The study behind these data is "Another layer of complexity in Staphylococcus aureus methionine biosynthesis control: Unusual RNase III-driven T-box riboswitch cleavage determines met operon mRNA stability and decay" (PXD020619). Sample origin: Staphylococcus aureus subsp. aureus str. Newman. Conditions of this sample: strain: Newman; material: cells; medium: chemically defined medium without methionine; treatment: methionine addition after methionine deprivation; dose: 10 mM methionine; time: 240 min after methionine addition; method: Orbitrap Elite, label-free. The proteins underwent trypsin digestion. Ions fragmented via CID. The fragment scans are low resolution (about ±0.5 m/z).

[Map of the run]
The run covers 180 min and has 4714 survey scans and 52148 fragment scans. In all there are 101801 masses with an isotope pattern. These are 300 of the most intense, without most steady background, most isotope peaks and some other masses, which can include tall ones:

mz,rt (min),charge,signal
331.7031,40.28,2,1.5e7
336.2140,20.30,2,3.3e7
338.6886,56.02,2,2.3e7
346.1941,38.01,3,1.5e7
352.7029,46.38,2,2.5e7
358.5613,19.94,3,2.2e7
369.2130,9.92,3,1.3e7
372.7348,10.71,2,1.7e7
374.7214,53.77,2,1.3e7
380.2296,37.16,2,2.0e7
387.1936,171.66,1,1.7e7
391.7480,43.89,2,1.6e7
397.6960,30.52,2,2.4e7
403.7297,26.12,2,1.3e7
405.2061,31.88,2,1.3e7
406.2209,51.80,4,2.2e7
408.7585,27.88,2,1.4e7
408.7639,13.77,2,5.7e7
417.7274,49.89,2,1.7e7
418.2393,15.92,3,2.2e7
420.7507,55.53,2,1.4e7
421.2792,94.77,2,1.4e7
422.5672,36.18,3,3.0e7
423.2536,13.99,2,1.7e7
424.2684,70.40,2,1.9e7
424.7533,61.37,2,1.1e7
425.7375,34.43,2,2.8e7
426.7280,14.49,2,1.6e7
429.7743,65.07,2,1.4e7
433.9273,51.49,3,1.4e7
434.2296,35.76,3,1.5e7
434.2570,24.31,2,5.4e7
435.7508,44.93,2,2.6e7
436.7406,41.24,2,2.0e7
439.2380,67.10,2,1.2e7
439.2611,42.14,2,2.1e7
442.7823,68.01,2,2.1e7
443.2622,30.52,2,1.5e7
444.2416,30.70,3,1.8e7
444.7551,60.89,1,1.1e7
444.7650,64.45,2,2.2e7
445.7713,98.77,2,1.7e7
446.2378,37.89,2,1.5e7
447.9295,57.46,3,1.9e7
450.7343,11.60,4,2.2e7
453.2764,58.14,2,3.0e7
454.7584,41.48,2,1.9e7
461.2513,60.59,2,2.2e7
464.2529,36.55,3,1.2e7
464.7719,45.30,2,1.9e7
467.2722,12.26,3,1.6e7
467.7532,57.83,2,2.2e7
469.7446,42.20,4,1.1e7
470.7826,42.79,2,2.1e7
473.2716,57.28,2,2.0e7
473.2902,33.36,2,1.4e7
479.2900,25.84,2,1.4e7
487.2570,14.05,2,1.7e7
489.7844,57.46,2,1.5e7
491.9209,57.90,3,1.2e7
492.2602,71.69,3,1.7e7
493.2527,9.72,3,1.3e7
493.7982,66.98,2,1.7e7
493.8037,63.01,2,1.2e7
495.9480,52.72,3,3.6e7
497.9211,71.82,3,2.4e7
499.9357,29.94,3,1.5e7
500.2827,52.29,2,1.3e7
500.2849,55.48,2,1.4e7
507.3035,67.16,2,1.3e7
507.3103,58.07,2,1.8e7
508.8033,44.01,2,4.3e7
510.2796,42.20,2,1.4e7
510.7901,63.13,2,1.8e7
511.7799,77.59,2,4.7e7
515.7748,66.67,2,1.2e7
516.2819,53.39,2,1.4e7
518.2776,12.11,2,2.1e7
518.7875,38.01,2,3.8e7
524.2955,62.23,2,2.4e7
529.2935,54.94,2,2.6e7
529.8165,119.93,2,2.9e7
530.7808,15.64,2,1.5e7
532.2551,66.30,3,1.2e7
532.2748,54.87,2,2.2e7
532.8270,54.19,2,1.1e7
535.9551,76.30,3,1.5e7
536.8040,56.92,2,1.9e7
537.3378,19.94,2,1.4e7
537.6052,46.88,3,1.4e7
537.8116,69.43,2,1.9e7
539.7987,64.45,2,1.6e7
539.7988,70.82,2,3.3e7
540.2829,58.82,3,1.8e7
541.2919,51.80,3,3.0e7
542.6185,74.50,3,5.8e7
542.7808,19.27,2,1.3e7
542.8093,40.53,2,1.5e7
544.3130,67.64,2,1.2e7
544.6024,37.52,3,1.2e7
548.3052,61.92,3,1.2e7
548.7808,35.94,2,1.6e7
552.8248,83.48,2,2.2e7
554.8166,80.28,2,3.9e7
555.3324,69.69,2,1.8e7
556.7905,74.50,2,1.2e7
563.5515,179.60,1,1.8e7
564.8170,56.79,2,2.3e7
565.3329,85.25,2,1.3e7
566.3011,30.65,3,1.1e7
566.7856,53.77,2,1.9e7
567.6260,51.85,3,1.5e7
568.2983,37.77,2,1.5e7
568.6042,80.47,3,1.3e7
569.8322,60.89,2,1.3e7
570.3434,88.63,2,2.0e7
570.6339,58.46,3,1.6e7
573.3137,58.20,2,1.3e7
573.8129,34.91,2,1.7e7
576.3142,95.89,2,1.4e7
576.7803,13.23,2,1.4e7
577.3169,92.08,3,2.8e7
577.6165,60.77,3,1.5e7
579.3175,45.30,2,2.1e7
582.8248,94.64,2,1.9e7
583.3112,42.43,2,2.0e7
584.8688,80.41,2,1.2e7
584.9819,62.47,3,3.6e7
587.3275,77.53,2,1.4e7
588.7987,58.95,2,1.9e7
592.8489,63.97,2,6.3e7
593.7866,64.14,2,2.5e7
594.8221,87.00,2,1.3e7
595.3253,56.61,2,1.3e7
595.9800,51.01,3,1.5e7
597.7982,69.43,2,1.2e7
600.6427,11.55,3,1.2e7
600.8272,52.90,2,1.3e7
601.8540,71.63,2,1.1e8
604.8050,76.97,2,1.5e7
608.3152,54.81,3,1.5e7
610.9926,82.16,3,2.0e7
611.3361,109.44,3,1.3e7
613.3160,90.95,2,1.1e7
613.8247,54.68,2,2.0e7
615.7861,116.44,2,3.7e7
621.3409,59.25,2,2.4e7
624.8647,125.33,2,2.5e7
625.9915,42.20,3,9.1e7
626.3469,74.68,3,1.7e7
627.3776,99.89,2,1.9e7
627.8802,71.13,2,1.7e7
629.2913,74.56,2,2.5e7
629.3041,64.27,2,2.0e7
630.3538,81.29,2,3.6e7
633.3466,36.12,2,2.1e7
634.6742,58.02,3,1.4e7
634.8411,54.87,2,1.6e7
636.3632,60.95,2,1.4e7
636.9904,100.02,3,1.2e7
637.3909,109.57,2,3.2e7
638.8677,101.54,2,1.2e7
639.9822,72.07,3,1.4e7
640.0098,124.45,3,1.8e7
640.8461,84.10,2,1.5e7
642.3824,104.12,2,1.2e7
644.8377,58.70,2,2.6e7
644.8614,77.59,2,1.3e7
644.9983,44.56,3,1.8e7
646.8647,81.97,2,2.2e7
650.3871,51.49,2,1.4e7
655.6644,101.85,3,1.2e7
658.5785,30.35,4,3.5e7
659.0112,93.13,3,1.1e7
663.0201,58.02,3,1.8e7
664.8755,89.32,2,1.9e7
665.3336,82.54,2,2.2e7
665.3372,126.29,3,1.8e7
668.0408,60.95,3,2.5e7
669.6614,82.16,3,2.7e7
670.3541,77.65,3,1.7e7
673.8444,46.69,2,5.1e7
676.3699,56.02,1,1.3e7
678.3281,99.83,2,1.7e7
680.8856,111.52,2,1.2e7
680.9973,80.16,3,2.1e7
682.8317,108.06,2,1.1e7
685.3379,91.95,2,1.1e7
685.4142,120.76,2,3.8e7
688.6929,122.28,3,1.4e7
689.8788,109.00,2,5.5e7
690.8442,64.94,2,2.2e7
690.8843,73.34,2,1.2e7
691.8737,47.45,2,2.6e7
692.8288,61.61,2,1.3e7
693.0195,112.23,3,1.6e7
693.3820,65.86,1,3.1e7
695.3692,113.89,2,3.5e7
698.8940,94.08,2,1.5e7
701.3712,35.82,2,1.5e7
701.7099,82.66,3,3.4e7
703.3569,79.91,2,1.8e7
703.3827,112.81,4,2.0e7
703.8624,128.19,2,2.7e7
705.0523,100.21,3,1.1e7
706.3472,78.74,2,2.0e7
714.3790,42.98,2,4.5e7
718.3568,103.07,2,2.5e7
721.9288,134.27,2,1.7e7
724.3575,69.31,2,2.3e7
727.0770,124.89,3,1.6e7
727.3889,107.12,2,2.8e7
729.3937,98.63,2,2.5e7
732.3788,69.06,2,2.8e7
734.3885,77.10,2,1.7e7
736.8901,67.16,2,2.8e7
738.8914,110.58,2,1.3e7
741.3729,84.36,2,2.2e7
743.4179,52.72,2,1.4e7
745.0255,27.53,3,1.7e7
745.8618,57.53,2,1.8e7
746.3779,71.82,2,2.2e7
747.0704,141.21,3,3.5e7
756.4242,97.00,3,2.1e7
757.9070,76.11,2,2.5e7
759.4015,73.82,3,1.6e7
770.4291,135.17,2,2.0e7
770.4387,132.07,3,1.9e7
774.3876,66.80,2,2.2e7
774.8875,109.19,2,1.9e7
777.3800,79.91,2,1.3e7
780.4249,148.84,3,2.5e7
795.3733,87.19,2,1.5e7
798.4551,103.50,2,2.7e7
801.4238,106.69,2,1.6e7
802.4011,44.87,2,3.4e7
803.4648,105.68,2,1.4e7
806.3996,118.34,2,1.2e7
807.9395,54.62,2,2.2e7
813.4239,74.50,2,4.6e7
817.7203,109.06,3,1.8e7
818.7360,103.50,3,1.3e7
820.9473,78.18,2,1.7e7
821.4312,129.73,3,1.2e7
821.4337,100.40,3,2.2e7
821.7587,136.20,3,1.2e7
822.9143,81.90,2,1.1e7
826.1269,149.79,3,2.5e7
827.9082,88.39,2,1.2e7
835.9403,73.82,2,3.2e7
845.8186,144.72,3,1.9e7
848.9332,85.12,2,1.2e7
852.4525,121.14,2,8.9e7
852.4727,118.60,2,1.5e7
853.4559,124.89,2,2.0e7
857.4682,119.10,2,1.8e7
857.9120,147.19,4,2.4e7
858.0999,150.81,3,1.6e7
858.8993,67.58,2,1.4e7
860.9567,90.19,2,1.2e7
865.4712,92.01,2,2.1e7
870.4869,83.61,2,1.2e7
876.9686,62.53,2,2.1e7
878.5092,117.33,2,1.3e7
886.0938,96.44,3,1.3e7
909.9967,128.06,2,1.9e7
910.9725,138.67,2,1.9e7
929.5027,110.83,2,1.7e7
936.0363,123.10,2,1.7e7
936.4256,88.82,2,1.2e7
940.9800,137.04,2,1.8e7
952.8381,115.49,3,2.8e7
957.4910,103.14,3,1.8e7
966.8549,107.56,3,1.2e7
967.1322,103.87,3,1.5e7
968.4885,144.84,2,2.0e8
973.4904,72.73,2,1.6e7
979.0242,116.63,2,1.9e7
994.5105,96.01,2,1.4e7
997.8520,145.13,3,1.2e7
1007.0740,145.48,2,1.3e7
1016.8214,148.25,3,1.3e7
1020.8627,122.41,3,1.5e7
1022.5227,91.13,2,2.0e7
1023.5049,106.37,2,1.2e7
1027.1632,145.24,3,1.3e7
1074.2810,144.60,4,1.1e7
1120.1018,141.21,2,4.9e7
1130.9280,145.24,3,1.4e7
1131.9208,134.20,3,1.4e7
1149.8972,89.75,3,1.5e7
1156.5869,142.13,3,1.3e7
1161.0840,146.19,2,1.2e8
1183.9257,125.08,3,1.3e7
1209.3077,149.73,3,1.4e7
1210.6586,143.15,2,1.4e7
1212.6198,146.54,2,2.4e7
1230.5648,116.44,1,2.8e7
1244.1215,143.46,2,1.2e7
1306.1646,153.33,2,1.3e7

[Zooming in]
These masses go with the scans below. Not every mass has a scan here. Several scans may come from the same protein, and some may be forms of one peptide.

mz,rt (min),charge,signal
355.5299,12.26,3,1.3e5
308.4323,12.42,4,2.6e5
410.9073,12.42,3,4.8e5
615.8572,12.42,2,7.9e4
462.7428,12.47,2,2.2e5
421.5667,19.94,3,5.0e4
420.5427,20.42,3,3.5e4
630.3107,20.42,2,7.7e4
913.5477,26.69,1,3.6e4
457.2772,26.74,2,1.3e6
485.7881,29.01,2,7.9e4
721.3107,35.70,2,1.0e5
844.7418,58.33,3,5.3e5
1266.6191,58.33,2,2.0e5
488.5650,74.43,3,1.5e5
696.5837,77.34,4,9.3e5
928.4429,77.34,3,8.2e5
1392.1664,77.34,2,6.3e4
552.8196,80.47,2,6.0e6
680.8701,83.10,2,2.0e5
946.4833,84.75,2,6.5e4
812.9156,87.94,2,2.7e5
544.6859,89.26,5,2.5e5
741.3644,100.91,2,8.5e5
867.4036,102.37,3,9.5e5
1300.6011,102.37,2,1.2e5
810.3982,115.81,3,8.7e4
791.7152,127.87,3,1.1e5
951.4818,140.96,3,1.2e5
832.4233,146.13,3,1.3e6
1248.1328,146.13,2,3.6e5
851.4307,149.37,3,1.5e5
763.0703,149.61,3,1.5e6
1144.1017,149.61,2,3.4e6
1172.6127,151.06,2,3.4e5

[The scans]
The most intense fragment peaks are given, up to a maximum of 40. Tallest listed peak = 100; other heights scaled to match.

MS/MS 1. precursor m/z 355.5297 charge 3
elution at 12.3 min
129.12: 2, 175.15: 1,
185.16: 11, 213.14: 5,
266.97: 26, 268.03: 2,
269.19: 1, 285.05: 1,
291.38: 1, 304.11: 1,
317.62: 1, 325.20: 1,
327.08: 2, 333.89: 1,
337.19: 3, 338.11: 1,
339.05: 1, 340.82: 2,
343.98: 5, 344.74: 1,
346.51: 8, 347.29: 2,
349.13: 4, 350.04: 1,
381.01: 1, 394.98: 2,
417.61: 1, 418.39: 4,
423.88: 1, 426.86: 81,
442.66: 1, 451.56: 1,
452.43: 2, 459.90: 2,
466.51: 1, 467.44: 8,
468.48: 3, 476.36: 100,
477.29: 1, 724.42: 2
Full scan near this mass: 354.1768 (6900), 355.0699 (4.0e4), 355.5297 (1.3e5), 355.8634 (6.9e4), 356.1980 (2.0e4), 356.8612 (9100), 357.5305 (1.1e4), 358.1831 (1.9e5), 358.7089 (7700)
Hits:
- IVKEQYER, very high, 99%
From: ATP-dependent zinc metalloprotease FtsH (ftsH, A0A0H3KEJ6)
Ions assigned:
476.36,y7++
426.86,y6++
185.16,a2+
467.44,y3+ or y7-H2O++
213.14,b2+
724.42,y5+

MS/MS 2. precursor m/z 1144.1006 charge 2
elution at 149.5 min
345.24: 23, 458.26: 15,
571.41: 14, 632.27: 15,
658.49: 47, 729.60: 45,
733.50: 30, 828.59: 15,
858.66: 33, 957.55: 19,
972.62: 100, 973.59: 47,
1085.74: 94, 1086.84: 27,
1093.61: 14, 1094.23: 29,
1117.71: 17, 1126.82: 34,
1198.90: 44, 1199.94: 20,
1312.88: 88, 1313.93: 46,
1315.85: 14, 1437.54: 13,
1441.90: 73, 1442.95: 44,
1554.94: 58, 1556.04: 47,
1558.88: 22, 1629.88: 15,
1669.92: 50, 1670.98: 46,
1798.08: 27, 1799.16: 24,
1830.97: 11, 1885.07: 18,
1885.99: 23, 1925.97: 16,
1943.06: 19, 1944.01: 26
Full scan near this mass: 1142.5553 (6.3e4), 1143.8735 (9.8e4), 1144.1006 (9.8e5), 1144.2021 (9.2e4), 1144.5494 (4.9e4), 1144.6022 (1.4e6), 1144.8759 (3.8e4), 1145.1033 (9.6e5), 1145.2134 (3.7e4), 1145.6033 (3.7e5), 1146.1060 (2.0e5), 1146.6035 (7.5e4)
Hits:
- TPGFSGADLENLLNEASLIAVR, very high, 99%
From: ATP-dependent zinc metalloprotease FtsH (ftsH, A0A0H3KEJ6)
Ions assigned:
972.62,y9+
1085.74,y10+
1312.88,y12+
1441.90,y13+
1554.94,y14+
1669.92,y15+
658.49,y6+
1556.04,y14+ isotope
973.59,y9+ isotope
1670.98,y15+ isotope
1313.93,y12+ isotope
729.60,y7+
1198.90,y11+
1442.95,y13+ isotope
858.66,y8+
733.50,b8+
1798.08,y17+
1086.84,y10+ isotope
1944.01,b19+ isotope
1799.16,y17+ isotope
345.24,y3+
1885.99,y18+ isotope
1558.88,b15+
1199.94,y11+ isotope
1943.06,b19+
957.55,b10-H2O+
1885.07,y18+
1925.97,b19-NH3+
458.26,y4+
828.59,b9-H2O+
1629.88,b16+
571.41,y5+
1093.61,y21++
1315.85,b13+

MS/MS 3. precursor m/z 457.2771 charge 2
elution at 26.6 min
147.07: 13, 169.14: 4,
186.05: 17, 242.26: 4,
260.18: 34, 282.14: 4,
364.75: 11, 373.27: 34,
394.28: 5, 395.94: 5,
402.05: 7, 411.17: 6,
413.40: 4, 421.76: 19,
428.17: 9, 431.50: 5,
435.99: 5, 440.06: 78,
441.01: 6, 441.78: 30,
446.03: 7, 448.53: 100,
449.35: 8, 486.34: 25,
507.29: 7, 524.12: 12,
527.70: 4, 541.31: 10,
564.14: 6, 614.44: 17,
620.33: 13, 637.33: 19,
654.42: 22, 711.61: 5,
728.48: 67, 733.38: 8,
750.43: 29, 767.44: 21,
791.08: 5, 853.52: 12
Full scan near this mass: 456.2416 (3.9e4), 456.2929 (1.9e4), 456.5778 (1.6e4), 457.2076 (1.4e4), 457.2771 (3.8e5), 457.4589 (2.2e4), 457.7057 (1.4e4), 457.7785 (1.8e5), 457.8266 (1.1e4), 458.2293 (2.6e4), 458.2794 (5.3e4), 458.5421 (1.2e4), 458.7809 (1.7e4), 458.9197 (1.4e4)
Hits:
- ANNQIILK, very high, 99%
From: Phosphoribosylformylglycinamidine synthase subunit PurQ (purQ, P65904)
Ions assigned:
448.53,precursor-H2O++
728.48,y6+
260.18,y2+
373.27,y3+
750.43,b7-NH3+
486.34,y4+
654.42,b6+
767.44,b7+
421.76,y7++
637.33,b6-NH3+
614.44,y5+
186.05,b2+
147.07,y1+
364.75,y6++
541.31,b5+
428.17,b4+
411.17,b4-NH3+
242.26,y2-H2O+
169.14,b2-NH3+
282.14,b3-H2O+

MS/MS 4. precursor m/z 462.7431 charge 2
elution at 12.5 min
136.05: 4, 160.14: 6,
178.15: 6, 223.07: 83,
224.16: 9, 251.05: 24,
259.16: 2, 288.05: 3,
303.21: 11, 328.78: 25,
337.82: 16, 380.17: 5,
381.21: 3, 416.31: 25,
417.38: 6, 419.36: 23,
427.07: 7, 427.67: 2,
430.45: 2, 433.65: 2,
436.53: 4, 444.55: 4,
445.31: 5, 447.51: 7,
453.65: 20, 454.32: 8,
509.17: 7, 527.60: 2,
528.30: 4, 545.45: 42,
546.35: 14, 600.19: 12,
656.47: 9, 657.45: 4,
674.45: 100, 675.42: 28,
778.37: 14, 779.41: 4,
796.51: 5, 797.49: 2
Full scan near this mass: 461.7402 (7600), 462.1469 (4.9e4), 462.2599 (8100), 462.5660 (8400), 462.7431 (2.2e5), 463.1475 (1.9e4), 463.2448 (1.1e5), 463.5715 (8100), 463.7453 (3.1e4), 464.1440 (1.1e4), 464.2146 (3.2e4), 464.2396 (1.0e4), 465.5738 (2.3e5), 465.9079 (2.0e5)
Hits:
- SYEEIRK, very high, 99%
From: ATP-dependent zinc metalloprotease FtsH (ftsH, A0A0H3KEJ6)
Ions assigned:
674.45,y5+
223.07,a2+
545.45,y4+
675.42,y5+ isotope
328.78,y5-H2O++
416.31,y3+
251.05,b2+
419.36,y6++
453.65,precursor-H2O++
337.82,y5++
778.37,b6+
546.35,y4+ isotope
303.21,y2+
656.47,y5-H2O+
509.17,b4+
417.38,y3+ isotope
380.17,b3+
779.41,b6+ isotope
528.30,y4-NH3+
136.05,immonium Y

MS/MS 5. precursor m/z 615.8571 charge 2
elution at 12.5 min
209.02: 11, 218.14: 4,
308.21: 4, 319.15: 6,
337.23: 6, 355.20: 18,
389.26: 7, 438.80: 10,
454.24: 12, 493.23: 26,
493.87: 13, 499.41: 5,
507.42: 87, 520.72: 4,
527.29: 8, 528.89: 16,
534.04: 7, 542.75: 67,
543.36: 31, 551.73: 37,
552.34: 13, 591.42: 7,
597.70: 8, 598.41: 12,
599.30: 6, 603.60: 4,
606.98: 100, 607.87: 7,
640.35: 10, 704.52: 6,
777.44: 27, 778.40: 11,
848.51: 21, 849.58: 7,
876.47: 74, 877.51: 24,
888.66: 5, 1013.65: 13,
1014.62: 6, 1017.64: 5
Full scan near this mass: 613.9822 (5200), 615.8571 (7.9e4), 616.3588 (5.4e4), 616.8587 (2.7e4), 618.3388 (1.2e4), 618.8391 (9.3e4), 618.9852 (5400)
Hits:
- GREAILHVHAK, very high, 99%
From: ATP-dependent zinc metalloprotease FtsH (ftsH, A0A0H3KEJ6)
Ions assigned:
606.98,precursor-H2O++
507.42,b9++
876.47,b8+
542.75,b10++
777.44,b7+
877.51,b8+ isotope
848.51,a8+
355.20,y3+
1013.65,b9+
454.24,y4+
778.40,b7+ isotope
438.80,b8++
640.35,b6+
527.29,b5+
389.26,b7++
591.42,y5+
337.23,y3-H2O+
1014.62,b9+ isotope
704.52,y6+
1017.64,y9+
888.66,y8+
218.14,y2+

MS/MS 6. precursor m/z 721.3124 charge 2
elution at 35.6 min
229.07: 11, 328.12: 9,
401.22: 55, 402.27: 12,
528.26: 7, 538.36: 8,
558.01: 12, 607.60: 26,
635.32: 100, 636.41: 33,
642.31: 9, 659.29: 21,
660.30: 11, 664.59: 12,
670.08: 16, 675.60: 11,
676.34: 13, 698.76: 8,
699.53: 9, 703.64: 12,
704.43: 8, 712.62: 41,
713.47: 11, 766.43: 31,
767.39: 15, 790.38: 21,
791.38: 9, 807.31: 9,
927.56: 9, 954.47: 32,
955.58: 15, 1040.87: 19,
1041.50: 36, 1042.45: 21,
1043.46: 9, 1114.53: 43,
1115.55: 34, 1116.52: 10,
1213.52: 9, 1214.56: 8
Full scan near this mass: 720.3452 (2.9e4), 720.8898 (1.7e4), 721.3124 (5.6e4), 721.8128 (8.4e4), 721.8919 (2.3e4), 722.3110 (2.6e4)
Hits:
- (+57.02)-GNVC(+57.02)GMMPHPER, moderate, 80%
From: Phosphoribosylformylglycinamidine synthase subunit PurQ (purQ, P65904), if the peptide is right
Ions assigned:
635.32,y5+
401.22,y3+
1114.53,y9+
712.62,precursor-H2O++
1041.50,b9+
1115.55,y9+ isotope
636.41,y5+ isotope
954.47,y8+
766.43,y6+
607.60,y10++
1042.45,b9+ isotope
790.38,b7-NH3+
659.29,b6-NH3+
955.58,y8+ isotope
767.39,y6+ isotope
676.34,b6+
558.01,y9++
402.27,y3+ isotope
664.59,y11++
229.07,b2+
660.30,b6-NH3+ isotope
328.12,b3+
807.31,b7+
1213.52,y10+
791.38,b7-NH3+ isotope
538.36,y4+
1214.56,y10+ isotope
528.26,b5-NH3+

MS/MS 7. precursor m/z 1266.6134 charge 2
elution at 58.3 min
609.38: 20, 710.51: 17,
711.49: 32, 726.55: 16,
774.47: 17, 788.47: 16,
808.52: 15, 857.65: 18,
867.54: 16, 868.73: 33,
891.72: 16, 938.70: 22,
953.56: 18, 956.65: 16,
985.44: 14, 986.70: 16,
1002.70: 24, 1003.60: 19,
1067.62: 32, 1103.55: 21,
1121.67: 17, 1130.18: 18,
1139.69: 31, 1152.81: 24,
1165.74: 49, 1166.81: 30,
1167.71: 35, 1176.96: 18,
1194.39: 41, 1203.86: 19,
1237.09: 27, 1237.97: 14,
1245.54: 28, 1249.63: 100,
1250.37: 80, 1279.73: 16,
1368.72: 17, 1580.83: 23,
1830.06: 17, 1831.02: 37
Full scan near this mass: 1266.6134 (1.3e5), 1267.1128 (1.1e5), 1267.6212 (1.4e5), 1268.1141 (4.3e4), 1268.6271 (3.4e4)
Hits:
- TKNDEDYSSTILYNNEKELQK, high, 90%
From: ATP-dependent zinc metalloprotease FtsH (ftsH, A0A0H3KEJ6)
Ions assigned:
1165.74,y9+
1166.81,y9+ isotope
1002.70,y8+
1003.60,y8+ isotope
953.56,b8+
1830.06,y15+
774.47,y6+

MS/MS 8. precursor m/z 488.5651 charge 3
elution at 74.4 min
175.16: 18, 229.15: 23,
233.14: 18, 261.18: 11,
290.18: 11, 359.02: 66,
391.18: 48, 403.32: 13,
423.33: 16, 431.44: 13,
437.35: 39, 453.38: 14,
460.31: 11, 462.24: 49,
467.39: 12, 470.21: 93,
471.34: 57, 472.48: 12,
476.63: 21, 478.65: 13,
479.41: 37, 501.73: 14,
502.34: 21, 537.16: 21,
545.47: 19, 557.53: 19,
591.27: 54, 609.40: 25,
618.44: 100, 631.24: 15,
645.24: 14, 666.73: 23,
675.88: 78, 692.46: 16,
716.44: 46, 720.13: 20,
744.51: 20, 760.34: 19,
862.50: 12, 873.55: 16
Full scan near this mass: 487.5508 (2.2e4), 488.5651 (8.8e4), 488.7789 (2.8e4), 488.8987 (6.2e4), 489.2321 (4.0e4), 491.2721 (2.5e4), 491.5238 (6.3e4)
Hits:
- IDMRDIEEATDR, very high, 99%
From: ATP-dependent zinc metalloprotease FtsH (ftsH, A0A0H3KEJ6)
Ions assigned:
618.44,y10++
675.88,y11++
591.27,y5+
462.24,y4+
391.18,y3+
437.35,b7++
609.40,y10-H2O++
229.15,b2+
537.16,b9++
744.51,b6+
175.16,y1+
873.55,b7+
631.24,b5+
501.73,b8++
645.24,b11++
290.18,y2+

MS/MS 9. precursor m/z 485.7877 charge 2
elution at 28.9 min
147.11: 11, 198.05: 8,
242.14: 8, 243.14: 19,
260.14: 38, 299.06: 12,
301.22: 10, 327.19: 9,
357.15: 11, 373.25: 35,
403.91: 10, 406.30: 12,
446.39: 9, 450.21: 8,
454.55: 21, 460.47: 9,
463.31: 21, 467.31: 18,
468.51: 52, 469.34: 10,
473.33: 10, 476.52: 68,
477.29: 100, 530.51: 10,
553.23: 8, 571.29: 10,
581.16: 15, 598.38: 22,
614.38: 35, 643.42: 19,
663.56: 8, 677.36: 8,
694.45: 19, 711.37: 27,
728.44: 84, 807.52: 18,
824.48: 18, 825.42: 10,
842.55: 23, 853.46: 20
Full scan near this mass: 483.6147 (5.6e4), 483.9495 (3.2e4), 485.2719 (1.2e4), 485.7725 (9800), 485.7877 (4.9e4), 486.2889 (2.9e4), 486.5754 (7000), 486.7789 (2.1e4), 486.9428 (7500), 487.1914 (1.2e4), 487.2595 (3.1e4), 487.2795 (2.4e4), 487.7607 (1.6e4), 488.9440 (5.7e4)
Against scan 3, the neutral mass is about 57.02 Da heavier. The peaks in common include that scan's y1+, y2+, y3+, y5+ and y6+. Moved by the same mass: scan 3's b2+ to 243.14, b5+ to 598.38, b6+ to 711.37, b7+ to 824.48.
Hits:
- (+57.02)-ANNQIILK, moderate, 65%
From: Phosphoribosylformylglycinamidine synthase subunit PurQ (purQ, P65904), if the peptide is right
Ions assigned:
728.44,y6+
476.52,precursor-H2O++
260.14,y2+
373.25,y3+
614.38,y5+
711.37,b6+
842.55,y7+
598.38,b5+
243.14,b2+
824.48,b7+
807.52,b7-NH3+
147.11,y1+
357.15,b3+
825.42,b7+ isotope
242.14,y2-H2O+

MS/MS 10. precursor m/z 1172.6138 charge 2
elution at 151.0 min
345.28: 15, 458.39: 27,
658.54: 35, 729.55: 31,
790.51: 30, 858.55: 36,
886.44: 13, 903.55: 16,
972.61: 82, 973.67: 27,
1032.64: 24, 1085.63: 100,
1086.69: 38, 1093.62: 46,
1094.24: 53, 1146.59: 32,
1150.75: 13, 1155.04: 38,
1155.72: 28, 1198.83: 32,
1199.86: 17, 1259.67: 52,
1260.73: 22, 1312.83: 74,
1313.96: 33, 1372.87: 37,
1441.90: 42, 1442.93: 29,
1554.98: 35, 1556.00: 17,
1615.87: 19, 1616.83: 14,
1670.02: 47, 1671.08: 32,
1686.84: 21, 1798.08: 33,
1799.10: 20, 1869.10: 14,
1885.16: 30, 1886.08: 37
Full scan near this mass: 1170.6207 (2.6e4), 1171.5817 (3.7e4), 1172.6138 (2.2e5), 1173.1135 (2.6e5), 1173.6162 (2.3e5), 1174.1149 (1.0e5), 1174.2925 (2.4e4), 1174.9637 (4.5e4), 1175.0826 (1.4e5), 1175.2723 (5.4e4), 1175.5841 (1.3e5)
Against scan 2, the neutral mass is about 57.03 Da heavier. Shared peaks include scan 2's y11+, y12+, y13+, y14+, y15+, y17+, y18+ and y21++. Shifted by that mass: that scan's b8+ to 790.51, b13+ to 1372.87, b15+ to 1615.87, b16+ to 1686.84.
Hits:
- (+57.02)-TPGFSGADLENLLNEASLIAVR, moderate, 80%
From: ATP-dependent zinc metalloprotease FtsH (ftsH, A0A0H3KEJ6), if the peptide is right
Ions assigned:
1085.63,y10+
972.61,y9+
1312.83,y12+
1259.67,b12+
1670.02,y15+
1093.62,y21++
1441.90,y13+
1086.69,y10+ isotope
1886.08,y18+ isotope
1372.87,b13+
858.55,y8+
1554.98,y14+
658.54,y6+
1313.96,y12+ isotope
1798.08,y17+
1671.08,y15+ isotope
1146.59,b11+
1198.83,y11+
729.55,y7+
790.51,b8+
1885.16,y18+
1442.93,y13+ isotope
458.39,y4+
973.67,y9+ isotope
1032.64,b10+
1260.73,b12+ isotope
1686.84,b16+
1799.10,y17+ isotope
1615.87,b15+
1199.86,y11+ isotope
1556.00,y14+ isotope
903.55,b9+
345.28,y3+
1616.83,b15+ isotope
1869.10,b18-H2O+
886.44,b9-NH3+

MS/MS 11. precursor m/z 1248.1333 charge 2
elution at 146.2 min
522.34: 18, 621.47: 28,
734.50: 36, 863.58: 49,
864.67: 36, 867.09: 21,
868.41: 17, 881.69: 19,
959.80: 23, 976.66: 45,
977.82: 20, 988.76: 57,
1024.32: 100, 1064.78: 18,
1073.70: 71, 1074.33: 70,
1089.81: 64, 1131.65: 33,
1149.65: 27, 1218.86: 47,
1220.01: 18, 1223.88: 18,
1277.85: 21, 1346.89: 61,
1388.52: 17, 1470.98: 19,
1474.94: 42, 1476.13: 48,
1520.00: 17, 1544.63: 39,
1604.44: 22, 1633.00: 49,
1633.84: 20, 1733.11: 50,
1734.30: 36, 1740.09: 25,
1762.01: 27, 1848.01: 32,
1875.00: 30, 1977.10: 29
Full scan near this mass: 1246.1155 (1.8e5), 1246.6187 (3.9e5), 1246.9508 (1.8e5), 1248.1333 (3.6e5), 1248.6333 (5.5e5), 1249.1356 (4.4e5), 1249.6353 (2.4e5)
Hits:
- FSDVAGADEEKQELIEIVDFLK, very high, 99%
From: ATP-dependent zinc metalloprotease FtsH (ftsH, A0A0H3KEJ6)
Ions assigned:
1024.32,y18++
1073.70,y19++
1089.81,y9+
1346.89,y11+
988.76,y17++
1733.11,y14+
1633.00,b15+
863.58,y7+
1476.13,y12+ isotope
1218.86,y10+
976.66,y8+
1474.94,y12+
1734.30,y14+ isotope
734.50,y6+
1848.01,y15+
1875.00,b17+
621.47,y5+
1762.01,b16+
1149.65,b11+
1277.85,b12+
867.09,y14++
1633.84,b15+ isotope
977.82,y8+ isotope
881.69,b16++
522.34,y4+
1064.78,y19-H2O++
1220.01,y10+ isotope
1520.00,b14+

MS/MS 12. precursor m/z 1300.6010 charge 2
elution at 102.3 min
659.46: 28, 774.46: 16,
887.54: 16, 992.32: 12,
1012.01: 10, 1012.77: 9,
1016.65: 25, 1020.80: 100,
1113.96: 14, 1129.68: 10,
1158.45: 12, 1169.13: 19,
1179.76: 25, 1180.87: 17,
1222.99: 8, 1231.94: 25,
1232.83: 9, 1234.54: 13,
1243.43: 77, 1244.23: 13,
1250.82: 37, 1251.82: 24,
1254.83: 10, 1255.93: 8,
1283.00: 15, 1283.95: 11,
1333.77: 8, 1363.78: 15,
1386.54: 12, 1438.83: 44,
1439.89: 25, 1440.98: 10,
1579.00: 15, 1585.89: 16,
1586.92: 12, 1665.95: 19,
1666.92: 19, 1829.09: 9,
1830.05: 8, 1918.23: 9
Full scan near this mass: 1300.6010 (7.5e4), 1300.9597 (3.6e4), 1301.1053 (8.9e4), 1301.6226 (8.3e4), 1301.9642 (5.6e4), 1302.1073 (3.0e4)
Hits:
- DMQGEPNYSSQIAYEIDKEVQR, very high, 99%
From: ATP-dependent zinc metalloprotease FtsH (ftsH, A0A0H3KEJ6)
Ions assigned:
1020.80,y17++
1243.43,y21++
1250.82,y10+
659.46,y5+
1016.65,y8+
1179.76,y9+
1251.82,y10+ isotope
1666.92,y14+ isotope
1665.95,y14+
1180.87,y9+ isotope
887.54,y7+
774.46,y6+
1579.00,y13+
1363.78,y11+
1113.96,y19++
1829.09,y15+
1830.05,y15+ isotope
1333.77,b12-NH3+

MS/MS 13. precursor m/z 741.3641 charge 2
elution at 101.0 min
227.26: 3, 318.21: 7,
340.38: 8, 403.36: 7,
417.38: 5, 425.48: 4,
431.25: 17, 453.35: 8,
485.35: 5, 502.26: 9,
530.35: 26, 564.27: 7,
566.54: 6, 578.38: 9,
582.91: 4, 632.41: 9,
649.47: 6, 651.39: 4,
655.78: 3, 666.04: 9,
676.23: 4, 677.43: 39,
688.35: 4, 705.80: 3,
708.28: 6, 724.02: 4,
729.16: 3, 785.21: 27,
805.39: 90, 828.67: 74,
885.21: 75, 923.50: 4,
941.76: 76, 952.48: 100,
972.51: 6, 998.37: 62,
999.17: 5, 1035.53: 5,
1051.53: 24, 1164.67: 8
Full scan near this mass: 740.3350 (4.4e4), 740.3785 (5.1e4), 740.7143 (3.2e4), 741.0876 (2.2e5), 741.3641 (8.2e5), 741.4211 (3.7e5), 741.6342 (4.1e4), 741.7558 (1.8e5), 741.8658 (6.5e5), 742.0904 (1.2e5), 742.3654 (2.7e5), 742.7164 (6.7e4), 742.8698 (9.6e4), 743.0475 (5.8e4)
Hits:
- FAVLVFPGSNC(+57.02)DR, very high, 99%
From: Phosphoribosylformylglycinamidine synthase subunit PurQ (purQ, P65904)
Ions assigned:
952.48,y8+
805.39,y7+
677.43,b6+
530.35,b5+
1051.53,y9+
431.25,b4+
502.26,a5+
632.41,y11++
1164.67,y10+
318.21,b3+
564.27,y4+
708.28,y6+
649.47,a6+
582.91,y10++
651.39,y5+

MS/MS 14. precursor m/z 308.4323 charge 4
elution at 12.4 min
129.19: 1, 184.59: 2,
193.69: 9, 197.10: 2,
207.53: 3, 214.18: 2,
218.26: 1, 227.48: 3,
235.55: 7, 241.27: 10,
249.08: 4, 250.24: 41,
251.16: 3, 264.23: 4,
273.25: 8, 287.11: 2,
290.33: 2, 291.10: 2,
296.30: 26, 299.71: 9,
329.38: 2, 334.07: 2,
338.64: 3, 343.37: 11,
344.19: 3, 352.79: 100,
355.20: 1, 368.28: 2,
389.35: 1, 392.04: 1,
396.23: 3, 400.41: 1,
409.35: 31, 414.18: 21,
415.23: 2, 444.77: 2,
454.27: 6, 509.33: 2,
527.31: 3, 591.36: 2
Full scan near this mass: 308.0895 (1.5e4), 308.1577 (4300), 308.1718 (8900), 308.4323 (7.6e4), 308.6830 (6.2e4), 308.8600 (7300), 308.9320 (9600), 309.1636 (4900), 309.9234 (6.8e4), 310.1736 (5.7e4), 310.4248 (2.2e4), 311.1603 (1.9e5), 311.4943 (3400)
Hits:
- GREAILHVHAK, very high, 99%
From: ATP-dependent zinc metalloprotease FtsH (ftsH, A0A0H3KEJ6)
Ions assigned:
352.79,y6++
409.35,y7++
296.30,y5++
414.18,b4+
343.37,b3+
454.27,y4+
264.23,b5++
527.31,b5+
396.23,b4-H2O+
415.23,b4+ isotope

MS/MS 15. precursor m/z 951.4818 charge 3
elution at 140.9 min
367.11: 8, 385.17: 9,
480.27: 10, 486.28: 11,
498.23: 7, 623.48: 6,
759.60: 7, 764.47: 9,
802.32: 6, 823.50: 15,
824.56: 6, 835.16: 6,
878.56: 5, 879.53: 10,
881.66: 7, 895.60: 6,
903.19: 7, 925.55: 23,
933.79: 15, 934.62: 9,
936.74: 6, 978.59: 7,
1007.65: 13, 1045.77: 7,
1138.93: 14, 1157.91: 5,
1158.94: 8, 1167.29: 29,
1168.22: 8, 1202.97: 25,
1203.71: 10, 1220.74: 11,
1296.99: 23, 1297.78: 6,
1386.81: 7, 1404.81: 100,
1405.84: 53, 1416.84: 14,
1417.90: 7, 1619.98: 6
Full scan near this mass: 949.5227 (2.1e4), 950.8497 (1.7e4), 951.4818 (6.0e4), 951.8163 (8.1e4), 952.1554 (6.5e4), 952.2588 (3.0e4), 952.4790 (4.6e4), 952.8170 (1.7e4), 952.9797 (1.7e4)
Compared with scan 11, this peptide measures about 357.17 Da heavier. Shared peaks include scan 11's b16++. Moved by the same mass, divided by the ion's charge: scan 11's y4+ to 879.53 (y7+ here), y5+ to 978.59 (y8+ here), y7+ to 1220.74 (y10+ here), y14++ to 1045.77 (y17++ here), y17++ to 1167.29 (y20++ here).
Hits:
- FSDVAGADEEKQELIEIVDFLKDNK, high, 90%
From: ATP-dependent zinc metalloprotease FtsH (ftsH, A0A0H3KEJ6)
Ions assigned:
1167.29,y20++
1202.97,y21++
1296.99,b23++
1138.93,y19++
486.28,y4-H2O+
1220.74,y10+
879.53,y7+
1203.71,y10-NH3+
764.47,y6+
1045.77,y17++
978.59,y8+
759.60,y19+++
881.66,b16++
835.16,y22+++
802.32,y21+++

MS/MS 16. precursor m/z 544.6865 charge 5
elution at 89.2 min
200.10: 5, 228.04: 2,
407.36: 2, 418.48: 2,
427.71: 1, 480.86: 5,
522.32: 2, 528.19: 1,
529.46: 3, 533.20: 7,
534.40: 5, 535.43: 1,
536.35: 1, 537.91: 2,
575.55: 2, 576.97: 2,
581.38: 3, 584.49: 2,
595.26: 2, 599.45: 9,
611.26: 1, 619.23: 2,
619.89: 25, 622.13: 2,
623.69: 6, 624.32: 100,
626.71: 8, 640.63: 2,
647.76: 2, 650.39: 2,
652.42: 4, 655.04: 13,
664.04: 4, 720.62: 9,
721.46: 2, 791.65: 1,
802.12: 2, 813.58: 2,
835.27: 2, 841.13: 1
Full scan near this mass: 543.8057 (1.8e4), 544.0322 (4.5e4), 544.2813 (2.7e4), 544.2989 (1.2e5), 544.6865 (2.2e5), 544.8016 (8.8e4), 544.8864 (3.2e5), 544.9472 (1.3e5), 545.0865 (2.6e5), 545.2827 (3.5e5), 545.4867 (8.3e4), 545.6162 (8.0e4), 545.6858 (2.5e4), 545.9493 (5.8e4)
Hits:
- NIVAHHEAGHTIIGMVLDEAEVVHK, high, 90%
From: ATP-dependent zinc metalloprotease FtsH (ftsH, A0A0H3KEJ6)
Ions assigned:
655.04,y12-H2O++
720.62,y13++
200.10,a2+
480.86,y13+++
664.04,y12++
228.04,b2+

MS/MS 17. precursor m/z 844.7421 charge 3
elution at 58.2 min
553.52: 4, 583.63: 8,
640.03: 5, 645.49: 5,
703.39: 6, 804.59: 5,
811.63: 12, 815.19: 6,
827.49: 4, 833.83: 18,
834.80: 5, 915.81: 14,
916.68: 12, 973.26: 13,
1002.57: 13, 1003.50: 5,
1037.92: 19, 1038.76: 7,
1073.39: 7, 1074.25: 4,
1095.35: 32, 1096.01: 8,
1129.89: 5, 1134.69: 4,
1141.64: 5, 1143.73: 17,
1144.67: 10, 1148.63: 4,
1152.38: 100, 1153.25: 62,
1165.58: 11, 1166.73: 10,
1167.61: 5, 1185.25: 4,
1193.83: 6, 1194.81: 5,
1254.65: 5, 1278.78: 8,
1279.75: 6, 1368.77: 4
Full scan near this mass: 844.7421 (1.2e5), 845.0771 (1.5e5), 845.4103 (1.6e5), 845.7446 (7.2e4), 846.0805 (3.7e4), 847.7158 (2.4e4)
Hits:
- TKNDEDYSSTILYNNEKELQK, very high, 99%
From: ATP-dependent zinc metalloprotease FtsH (ftsH, A0A0H3KEJ6)
Ions assigned:
1152.38,y19++
1095.35,y18++
1037.92,y17++
833.83,y14++
915.81,y15++
973.26,y16++
1002.57,y8+
1165.58,y9+
1166.73,y9+ isotope
1278.78,y10+
1073.39,b18++
703.39,b6+
1279.75,y10+ isotope
1193.83,b20++
1254.65,b11+
1141.64,b10+
1129.89,b19++
1003.50,y8+ isotope
640.03,y10++
645.49,y5+
1148.63,y9-NH3+

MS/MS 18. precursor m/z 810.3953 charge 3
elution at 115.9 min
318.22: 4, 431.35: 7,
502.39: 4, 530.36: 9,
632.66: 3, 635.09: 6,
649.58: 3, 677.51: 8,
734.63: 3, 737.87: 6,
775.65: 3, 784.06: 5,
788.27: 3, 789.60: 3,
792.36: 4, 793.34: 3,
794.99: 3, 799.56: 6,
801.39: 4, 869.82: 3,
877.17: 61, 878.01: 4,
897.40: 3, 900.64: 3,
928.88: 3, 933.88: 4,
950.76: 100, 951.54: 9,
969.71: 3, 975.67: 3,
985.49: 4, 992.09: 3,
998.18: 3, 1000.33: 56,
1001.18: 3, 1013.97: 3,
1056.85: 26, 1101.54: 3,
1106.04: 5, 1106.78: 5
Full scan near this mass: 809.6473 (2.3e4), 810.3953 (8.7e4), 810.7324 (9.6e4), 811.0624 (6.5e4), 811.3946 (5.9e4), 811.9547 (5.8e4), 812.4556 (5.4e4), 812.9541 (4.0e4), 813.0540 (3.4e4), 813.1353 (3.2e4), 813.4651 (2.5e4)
Hits:
- FAVLVFPGSNC(+57.02)DRDM(+57.02)FNAAIK, very low, 15%
- FAVLVFPGSNC(+57.02)DRDMFNAAIK(+57.02), very low, 5%
- FAVLVFPGSNC(+57.02)D(+57.02)RDMFNAAIK, very low, 5%
- FAVLVFPGSNC(+57.02)DRD(+57.02)MFNAAIK, very low, 5%
From: Phosphoribosylformylglycinamidine synthase subunit PurQ (purQ, P65904), if the peptide is right
Ions assigned (best match):
950.76,y16++
877.17,y15++
1000.33,y17++
1056.85,y18++
530.36,b5+
677.51,b6+
431.35,b4+
1106.04,y19++
318.22,b3+
900.64,b9-H2O+

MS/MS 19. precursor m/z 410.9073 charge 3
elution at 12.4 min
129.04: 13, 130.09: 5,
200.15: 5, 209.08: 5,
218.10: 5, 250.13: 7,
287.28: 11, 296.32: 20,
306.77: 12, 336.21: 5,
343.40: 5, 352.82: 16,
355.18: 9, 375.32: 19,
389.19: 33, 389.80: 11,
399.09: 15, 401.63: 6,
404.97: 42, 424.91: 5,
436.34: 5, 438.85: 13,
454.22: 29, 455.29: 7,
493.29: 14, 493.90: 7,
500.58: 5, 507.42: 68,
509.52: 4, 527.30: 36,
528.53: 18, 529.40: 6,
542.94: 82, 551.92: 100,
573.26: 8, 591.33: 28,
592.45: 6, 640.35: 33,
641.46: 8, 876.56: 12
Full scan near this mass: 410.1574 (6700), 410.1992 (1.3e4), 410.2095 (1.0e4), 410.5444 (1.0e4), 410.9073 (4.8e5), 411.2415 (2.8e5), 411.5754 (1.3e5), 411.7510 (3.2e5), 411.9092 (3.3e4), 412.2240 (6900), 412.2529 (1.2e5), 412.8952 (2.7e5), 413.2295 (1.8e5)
The same neutral mass as scan 14, in a different charge state and at about the same time. Recurring here: that scan's b5+, y4+, y5++ and y6++.
Hits:
- GREAILHVHAK, very high, 99%
From: ATP-dependent zinc metalloprotease FtsH (ftsH, A0A0H3KEJ6)
Ions assigned:
542.94,b10++
507.42,b9++
404.97,precursor-H2O+++
527.30,b5+
389.19,b7++
640.35,b6+
454.22,y4+
591.33,y5+
296.32,y5++
352.82,y6++
438.85,b8++
129.04,y1-H2O+
876.56,b8+
355.18,y3+
641.46,b6+ isotope
455.29,y4+ isotope
592.45,y5+ isotope
218.10,y2+
200.15,y2-H2O+
509.52,y9++

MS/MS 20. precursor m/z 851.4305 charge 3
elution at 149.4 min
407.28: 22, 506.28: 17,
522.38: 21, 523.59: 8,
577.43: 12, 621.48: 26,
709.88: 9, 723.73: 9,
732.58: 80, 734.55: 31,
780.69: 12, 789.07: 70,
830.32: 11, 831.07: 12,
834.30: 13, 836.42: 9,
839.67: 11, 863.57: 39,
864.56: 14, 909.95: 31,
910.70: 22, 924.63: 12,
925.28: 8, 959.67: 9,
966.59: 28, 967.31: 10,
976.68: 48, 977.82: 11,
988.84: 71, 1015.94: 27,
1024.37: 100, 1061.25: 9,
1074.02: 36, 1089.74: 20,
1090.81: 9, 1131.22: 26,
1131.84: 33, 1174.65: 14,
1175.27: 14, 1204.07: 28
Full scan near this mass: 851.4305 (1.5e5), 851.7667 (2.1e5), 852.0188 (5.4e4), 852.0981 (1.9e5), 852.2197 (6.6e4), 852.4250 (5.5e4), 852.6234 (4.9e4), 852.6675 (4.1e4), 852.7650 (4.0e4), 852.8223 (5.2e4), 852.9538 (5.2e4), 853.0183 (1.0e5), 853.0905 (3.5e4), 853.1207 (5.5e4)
Compared with scan 11, this peptide measures about 57.02 Da heavier. The peaks in common include that scan's y4+, y5+, y6+, y7+, y8+, y9+, y17++ and y18++. Shifted by that mass, divided by the ion's charge: scan 11's b16++ to 909.95.
Hits:
- (+57.02)-FSDVAGADEEKQELIEIVDFLK, moderate, 75%
From: ATP-dependent zinc metalloprotease FtsH (ftsH, A0A0H3KEJ6), if the peptide is right
Ions assigned:
1024.37,y18++
732.58,b13++
988.84,y17++
789.07,b14++
976.68,y8+
863.57,y7+
734.55,y6+
909.95,b16++
966.59,b17++
1204.07,b21++
1131.22,y20++
621.48,y5+
407.28,b3+ or y3+
522.38,y4+
1089.74,y9+
506.28,b4+
864.56,y7+ isotope
1174.65,y21++
577.43,b5+
924.63,y15++
977.82,y8+ isotope
1090.81,y9+ isotope
959.67,y8-NH3+

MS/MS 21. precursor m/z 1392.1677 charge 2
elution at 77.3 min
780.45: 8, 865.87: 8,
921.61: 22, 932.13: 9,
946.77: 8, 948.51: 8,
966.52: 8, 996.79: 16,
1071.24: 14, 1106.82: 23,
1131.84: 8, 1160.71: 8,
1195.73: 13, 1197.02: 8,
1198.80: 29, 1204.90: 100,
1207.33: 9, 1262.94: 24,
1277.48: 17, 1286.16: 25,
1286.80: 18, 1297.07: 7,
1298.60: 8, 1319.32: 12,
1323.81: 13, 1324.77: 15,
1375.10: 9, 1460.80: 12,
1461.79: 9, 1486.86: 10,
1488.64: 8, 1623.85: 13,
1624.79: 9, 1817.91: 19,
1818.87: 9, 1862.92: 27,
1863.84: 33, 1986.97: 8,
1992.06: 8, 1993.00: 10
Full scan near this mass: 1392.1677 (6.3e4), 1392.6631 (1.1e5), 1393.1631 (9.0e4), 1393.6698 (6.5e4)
Hits:
- VIYPVAHGEGHYYC(+57.02)TDEIYQKLK, low, 50%
- VIYPVAHGEGHYYC(+57.02)TDEIYQQLK, low, 40%
Ions assigned (best match):
1204.90,y20++
1863.84,b16+ isotope
1198.80,b20++
1862.92,b16+
1286.16,y21++
1262.94,b21++
1106.82,y18++
921.61,y7+
1817.91,y14+
996.79,b17++
1071.24,y17++
1195.73,y20-H2O++
1323.81,b12+
1623.85,y12+
1460.80,y11+
1319.32,b22++
1486.86,b13+
1993.00,b17+ isotope
1818.87,y14+ isotope
1624.79,y12+ isotope
932.13,b16++
1461.79,y11+ isotope
966.52,b9+
948.51,b9-H2O+
1986.97,y16-NH3+
1160.71,b11+
1992.06,b17+
780.45,b7+

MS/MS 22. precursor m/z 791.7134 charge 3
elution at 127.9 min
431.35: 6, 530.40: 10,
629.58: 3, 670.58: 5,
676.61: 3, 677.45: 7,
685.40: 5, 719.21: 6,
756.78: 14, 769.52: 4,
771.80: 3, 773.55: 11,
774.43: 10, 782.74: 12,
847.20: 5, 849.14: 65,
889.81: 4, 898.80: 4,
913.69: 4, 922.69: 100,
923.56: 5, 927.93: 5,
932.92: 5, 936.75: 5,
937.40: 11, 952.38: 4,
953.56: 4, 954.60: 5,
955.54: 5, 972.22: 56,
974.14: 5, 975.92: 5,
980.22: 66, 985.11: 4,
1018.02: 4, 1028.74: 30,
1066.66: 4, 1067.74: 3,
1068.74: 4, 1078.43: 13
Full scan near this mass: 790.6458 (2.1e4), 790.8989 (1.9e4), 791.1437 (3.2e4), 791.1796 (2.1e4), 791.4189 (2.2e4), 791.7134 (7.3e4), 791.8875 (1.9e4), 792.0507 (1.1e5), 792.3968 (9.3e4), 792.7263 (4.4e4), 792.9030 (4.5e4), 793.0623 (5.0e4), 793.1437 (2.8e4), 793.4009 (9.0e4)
Hits:
- FAVLVFPGSN(+0.98)C(+57.02)DRDMFNAAIK, low, 45%
- FAVLVFPGSNC(+57.02)DRDMFN(+0.98)AAIK, low, 40%
From: Phosphoribosylformylglycinamidine synthase subunit PurQ (purQ, P65904)
Ions assigned (best match):
922.69,y16++
849.14,y15++
972.22,y17++
1028.74,y18++
1078.43,y19++
530.40,b5+
677.45,b6+
431.35,b4+
771.80,y13++

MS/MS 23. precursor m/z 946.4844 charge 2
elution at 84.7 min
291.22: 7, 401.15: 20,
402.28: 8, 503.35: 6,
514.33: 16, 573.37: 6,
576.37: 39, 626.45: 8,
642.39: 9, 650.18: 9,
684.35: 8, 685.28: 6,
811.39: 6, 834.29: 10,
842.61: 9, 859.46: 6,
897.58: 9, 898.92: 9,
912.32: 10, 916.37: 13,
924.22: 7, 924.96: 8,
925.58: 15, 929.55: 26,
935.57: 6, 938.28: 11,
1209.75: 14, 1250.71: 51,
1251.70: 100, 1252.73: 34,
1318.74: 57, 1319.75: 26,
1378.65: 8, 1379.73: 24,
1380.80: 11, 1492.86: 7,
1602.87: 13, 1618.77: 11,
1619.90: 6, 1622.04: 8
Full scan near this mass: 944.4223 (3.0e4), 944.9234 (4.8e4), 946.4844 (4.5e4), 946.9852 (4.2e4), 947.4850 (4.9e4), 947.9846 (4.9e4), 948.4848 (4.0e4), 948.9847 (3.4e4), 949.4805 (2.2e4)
Hits:
- (+57.02)-TLEIQPQQNVYMVSGK, low, 40%
From: ATP-dependent zinc metalloprotease FtsH (ftsH, A0A0H3KEJ6), if the peptide is right
Ions assigned:
1250.71,y11+
401.15,b3+
514.33,b4+
1602.87,y14-H2O+
897.58,y8+
642.39,b5+
684.35,y6+
1378.65,y12+
291.22,y3+
503.35,y5-H2O+
811.39,y14++

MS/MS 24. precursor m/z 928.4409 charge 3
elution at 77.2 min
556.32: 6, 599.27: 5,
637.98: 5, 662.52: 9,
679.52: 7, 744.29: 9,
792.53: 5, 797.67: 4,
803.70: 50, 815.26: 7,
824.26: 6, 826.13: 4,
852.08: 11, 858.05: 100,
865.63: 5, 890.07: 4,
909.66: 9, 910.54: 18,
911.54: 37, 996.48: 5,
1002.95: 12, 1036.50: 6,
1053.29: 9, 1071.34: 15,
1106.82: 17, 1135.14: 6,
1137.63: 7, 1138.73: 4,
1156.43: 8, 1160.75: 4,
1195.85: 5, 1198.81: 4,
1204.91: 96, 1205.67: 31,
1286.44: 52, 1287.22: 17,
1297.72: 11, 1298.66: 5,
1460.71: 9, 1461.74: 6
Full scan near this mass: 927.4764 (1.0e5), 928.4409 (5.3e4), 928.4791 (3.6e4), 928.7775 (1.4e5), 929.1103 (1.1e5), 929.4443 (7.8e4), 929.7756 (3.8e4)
Hits:
- VIYPVAHGEGHYYC(+57.02)TDEIYQQLK, very high, 99%
From: Phosphoribosylformylglycinamidine synthase subunit PurQ (purQ, P65904)
Ions assigned:
858.05,y21+++
1204.91,y20++
1286.44,y21++
803.70,y20+++
1106.82,y18++
1071.34,y17++
1297.72,y10+
1053.29,b18++
744.29,b13++
1460.71,y11+
662.52,b12++
909.66,y14++
1156.43,y19++
679.52,y5+
1137.63,y9+
1036.50,y8+
1461.74,y11+ isotope
824.26,b14++
1298.66,y10+ isotope
792.53,y6+
865.63,b15-H2O++
996.48,b17++
1138.73,y9+ isotope
1198.81,b20++
1160.75,b11+

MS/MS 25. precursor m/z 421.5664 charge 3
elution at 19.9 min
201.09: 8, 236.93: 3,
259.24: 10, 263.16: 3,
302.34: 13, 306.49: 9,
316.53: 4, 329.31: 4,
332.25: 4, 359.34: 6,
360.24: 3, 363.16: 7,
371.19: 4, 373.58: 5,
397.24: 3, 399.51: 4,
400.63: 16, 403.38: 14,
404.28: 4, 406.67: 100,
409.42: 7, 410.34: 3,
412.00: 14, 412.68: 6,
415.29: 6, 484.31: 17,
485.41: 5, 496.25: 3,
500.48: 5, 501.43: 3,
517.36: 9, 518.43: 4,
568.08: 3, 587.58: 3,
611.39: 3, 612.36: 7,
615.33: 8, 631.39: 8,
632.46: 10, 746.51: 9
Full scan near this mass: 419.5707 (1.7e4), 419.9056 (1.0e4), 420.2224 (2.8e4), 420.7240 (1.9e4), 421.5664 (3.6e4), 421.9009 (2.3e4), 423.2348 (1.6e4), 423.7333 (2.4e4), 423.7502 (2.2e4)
Hits:
- VRDLFDNAK(+57.02)K, moderate, 70%
- VRDLFDNAKK(+57.02), very low, 5%
From: ATP-dependent zinc metalloprotease FtsH (ftsH, A0A0H3KEJ6), if the peptide is right
Ions assigned (best match):
484.31,b4+
403.38,y3+
259.24,y4++
632.46,y5+
517.36,y4+
746.51,b6+
631.39,b5+
485.41,b4+ isotope
371.19,b3+
404.28,y3+ isotope
332.25,y2+
518.43,y4+ isotope

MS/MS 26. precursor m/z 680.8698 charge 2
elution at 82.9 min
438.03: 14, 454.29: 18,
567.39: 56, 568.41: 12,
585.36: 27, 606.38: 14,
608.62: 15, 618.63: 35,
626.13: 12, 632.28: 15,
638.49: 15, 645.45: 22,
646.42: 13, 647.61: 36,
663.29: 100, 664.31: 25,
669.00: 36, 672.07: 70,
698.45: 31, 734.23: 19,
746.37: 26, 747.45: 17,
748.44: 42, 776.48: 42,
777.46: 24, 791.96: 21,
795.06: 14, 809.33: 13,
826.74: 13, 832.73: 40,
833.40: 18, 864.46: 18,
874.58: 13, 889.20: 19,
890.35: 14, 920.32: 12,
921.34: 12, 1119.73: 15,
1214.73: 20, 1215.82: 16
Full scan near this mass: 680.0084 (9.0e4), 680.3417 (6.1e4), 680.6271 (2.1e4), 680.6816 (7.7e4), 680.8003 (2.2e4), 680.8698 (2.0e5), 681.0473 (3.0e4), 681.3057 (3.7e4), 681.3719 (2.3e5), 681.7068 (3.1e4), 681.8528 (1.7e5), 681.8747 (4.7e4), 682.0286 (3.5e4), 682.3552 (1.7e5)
Hits:
- (+57.02)-ALETLLGTDSGVK, low, 60%
From: Phosphoribosylformylglycinamidine synthase subunit PurQ (purQ, P65904), if the peptide is right
Ions assigned:
663.29,y7+
672.07,precursor-H2O++
567.39,b5-H2O+
776.48,y8+
698.45,b6+
585.36,b5+
664.31,y7+ isotope
777.46,y8+ isotope
645.45,y7-H2O+
1214.73,b12+
454.29,b4-H2O+
1215.82,b12+ isotope
1119.73,y11+
606.38,y6+
568.41,b5-H2O+ isotope

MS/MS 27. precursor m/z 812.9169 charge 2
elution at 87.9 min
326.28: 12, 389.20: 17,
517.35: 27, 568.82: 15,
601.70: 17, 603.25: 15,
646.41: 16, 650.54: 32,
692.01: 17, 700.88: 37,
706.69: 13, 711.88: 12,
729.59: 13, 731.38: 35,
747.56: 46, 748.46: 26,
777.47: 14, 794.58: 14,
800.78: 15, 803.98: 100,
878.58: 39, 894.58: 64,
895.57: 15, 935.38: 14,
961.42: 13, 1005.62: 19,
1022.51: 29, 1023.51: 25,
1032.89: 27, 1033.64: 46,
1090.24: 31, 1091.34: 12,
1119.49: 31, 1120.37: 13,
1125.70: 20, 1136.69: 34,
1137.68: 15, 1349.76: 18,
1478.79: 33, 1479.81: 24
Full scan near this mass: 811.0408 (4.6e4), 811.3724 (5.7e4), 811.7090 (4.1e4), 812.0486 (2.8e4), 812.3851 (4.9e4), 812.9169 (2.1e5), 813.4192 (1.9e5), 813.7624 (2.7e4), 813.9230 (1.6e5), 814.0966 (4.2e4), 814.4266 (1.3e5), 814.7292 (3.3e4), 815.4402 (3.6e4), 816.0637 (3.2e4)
Hits:
- (-17.03)-QLTYNQFTEKLEK, very high, 99%
From: ATP-dependent zinc metalloprotease FtsH (ftsH, A0A0H3KEJ6)
Ions assigned:
803.98,precursor-H2O++
894.58,y7+
747.56,y6+
878.58,b7+
700.88,y11++
731.38,b6+
1136.69,y9+
1478.79,b12+
650.54,y10++
1022.51,y8+
517.35,y4+
748.46,y6+ isotope
1479.81,b12+ isotope
1005.62,y8-NH3+
1349.76,b11+
692.01,y11-H2O++
389.20,y3+
646.41,y5+
895.57,y7+ isotope
1137.68,y9+ isotope
603.25,b5+
568.82,y9++
961.42,b8-H2O+
326.28,b3+

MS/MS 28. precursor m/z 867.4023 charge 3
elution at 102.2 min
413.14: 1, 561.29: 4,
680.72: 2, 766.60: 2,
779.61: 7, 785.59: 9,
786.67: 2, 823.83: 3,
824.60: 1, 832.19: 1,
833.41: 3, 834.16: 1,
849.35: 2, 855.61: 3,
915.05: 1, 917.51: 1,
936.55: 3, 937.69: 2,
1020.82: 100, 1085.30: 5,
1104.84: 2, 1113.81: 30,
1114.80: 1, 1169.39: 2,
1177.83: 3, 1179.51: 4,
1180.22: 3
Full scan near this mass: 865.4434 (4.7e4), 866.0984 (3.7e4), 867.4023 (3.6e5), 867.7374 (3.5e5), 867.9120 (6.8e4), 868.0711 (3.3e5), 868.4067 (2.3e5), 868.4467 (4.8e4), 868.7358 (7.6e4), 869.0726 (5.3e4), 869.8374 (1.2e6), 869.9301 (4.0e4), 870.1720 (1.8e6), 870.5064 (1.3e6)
Same neutral mass as scan 12, in a different charge state and at about the same time. The peaks in common include that scan's y9+, y17++ and y19++.
Hits:
- DMQGEPNYSSQIAYEIDKEVQR, high, 90%
From: ATP-dependent zinc metalloprotease FtsH (ftsH, A0A0H3KEJ6)
Ions assigned:
1020.82,y17++
1113.81,y19++
785.59,y20+++
1085.30,y18++
1179.51,y9+
561.29,b5+
833.41,y14++
1177.83,y20++
680.72,y17+++

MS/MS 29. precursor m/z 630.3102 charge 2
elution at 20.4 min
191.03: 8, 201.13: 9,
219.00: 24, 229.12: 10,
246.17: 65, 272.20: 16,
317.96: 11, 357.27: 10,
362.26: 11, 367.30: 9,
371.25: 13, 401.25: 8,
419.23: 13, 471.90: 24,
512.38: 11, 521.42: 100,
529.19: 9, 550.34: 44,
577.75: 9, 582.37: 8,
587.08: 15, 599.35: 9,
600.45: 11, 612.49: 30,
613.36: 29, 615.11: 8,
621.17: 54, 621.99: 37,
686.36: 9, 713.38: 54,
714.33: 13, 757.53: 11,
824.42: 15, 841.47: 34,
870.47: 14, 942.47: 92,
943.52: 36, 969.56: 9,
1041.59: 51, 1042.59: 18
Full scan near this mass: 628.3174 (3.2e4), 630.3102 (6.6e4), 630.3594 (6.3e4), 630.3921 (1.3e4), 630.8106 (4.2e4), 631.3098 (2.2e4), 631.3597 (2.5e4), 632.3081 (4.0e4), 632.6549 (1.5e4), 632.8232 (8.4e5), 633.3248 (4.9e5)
Hits:
- SMVTQYGMSKK, very high, 99%
From: ATP-dependent zinc metalloprotease FtsH (ftsH, A0A0H3KEJ6)
Ions assigned:
521.42,y9++
942.47,y8+
713.38,y6+
621.17,precursor-H2O++
1041.59,y9+
550.34,y5+
943.52,y8+ isotope
841.47,y7+
471.90,y8++
219.00,b2+
1042.59,y9+ isotope
824.42,y7-NH3+
587.08,y10++
419.23,b4+
714.33,y6+ isotope
362.26,y3+
357.27,y6++
201.13,b2-H2O+
529.19,b5-H2O+
401.25,b4-H2O+
191.03,a2+

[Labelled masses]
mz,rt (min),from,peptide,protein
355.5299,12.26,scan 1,IVKEQYER,ftsH
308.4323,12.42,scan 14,GREAILHVHAK,ftsH
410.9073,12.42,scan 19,GREAILHVHAK,ftsH
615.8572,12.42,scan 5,GREAILHVHAK,ftsH
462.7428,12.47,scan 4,SYEEIRK,ftsH
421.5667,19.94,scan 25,VRDLFDNAK(+57.02)K (uncertain),"ftsH, if the peptide is right"
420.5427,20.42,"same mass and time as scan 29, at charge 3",SMVTQYGMSKK,ftsH
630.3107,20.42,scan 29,SMVTQYGMSKK,ftsH
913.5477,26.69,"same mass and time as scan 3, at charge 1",ANNQIILK,purQ
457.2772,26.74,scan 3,ANNQIILK,purQ
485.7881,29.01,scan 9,(+57.02)-ANNQIILK (uncertain),"purQ, if the peptide is right"
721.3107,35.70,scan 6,(+57.02)-GNVC(+57.02)GMMPHPER (uncertain),"purQ, if the peptide is right"
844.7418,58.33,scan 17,TKNDEDYSSTILYNNEKELQK,ftsH
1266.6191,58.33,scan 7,TKNDEDYSSTILYNNEKELQK,ftsH
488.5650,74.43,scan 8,IDMRDIEEATDR,ftsH
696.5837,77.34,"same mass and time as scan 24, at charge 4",VIYPVAHGEGHYYC(+57.02)TDEIYQQLK,purQ
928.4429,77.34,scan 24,VIYPVAHGEGHYYC(+57.02)TDEIYQQLK,purQ
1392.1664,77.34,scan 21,VIYPVAHGEGHYYC(+57.02)TDEIYQKLK (only a guess),-
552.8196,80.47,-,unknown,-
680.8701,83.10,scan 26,(+57.02)-ALETLLGTDSGVK (uncertain),"purQ, if the peptide is right"
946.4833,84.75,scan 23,(+57.02)-TLEIQPQQNVYMVSGK (only a guess),"ftsH, if the peptide is right"
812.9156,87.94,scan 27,(-17.03)-QLTYNQFTEKLEK,ftsH
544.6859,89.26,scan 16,NIVAHHEAGHTIIGMVLDEAEVVHK,ftsH
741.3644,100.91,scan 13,FAVLVFPGSNC(+57.02)DR,purQ
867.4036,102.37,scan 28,DMQGEPNYSSQIAYEIDKEVQR,ftsH
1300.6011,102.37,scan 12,DMQGEPNYSSQIAYEIDKEVQR,ftsH
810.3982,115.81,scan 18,FAVLVFPGSNC(+57.02)DRDM(+57.02)FNAAIK (only a guess),"purQ, if the peptide is right"
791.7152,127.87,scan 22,FAVLVFPGSN(+0.98)C(+57.02)DRDMFNAAIK (site uncertain),purQ
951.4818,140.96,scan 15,FSDVAGADEEKQELIEIVDFLKDNK,ftsH
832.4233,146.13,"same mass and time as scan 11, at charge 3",FSDVAGADEEKQELIEIVDFLK,ftsH
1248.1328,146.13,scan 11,FSDVAGADEEKQELIEIVDFLK,ftsH
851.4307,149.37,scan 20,(+57.02)-FSDVAGADEEKQELIEIVDFLK (uncertain),"ftsH, if the peptide is right"
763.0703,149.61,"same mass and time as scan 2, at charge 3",TPGFSGADLENLLNEASLIAVR,ftsH
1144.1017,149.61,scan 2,TPGFSGADLENLLNEASLIAVR,ftsH
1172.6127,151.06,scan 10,(+57.02)-TPGFSGADLENLLNEASLIAVR (uncertain),"ftsH, if the peptide is right"

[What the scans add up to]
- Scans 1, 2, 4, 5, 7, 8, 11, 12, 14, 15, 16, 17, 19, 27, 28 and 29: 12 peptides of ATP-dependent zinc metalloprotease FtsH (ftsH, A0A0H3KEJ6). These scans cover residues 34-46, 67-87, 164-188, 339-349, 366-387, 393-404, 422-446, 513-523, 541-570 and 635-641 of its 697 residues. Scans 10, 20, 23 and 25 may belong here too.
- Scans 3, 13, 22 and 24: 4 peptides of Phosphoribosylformylglycinamidine synthase subunit PurQ (purQ, P65904). These scans cover residues 3-23 and 135-165 of its 223 residues. Scans 6, 9, 18 and 26 may belong here too.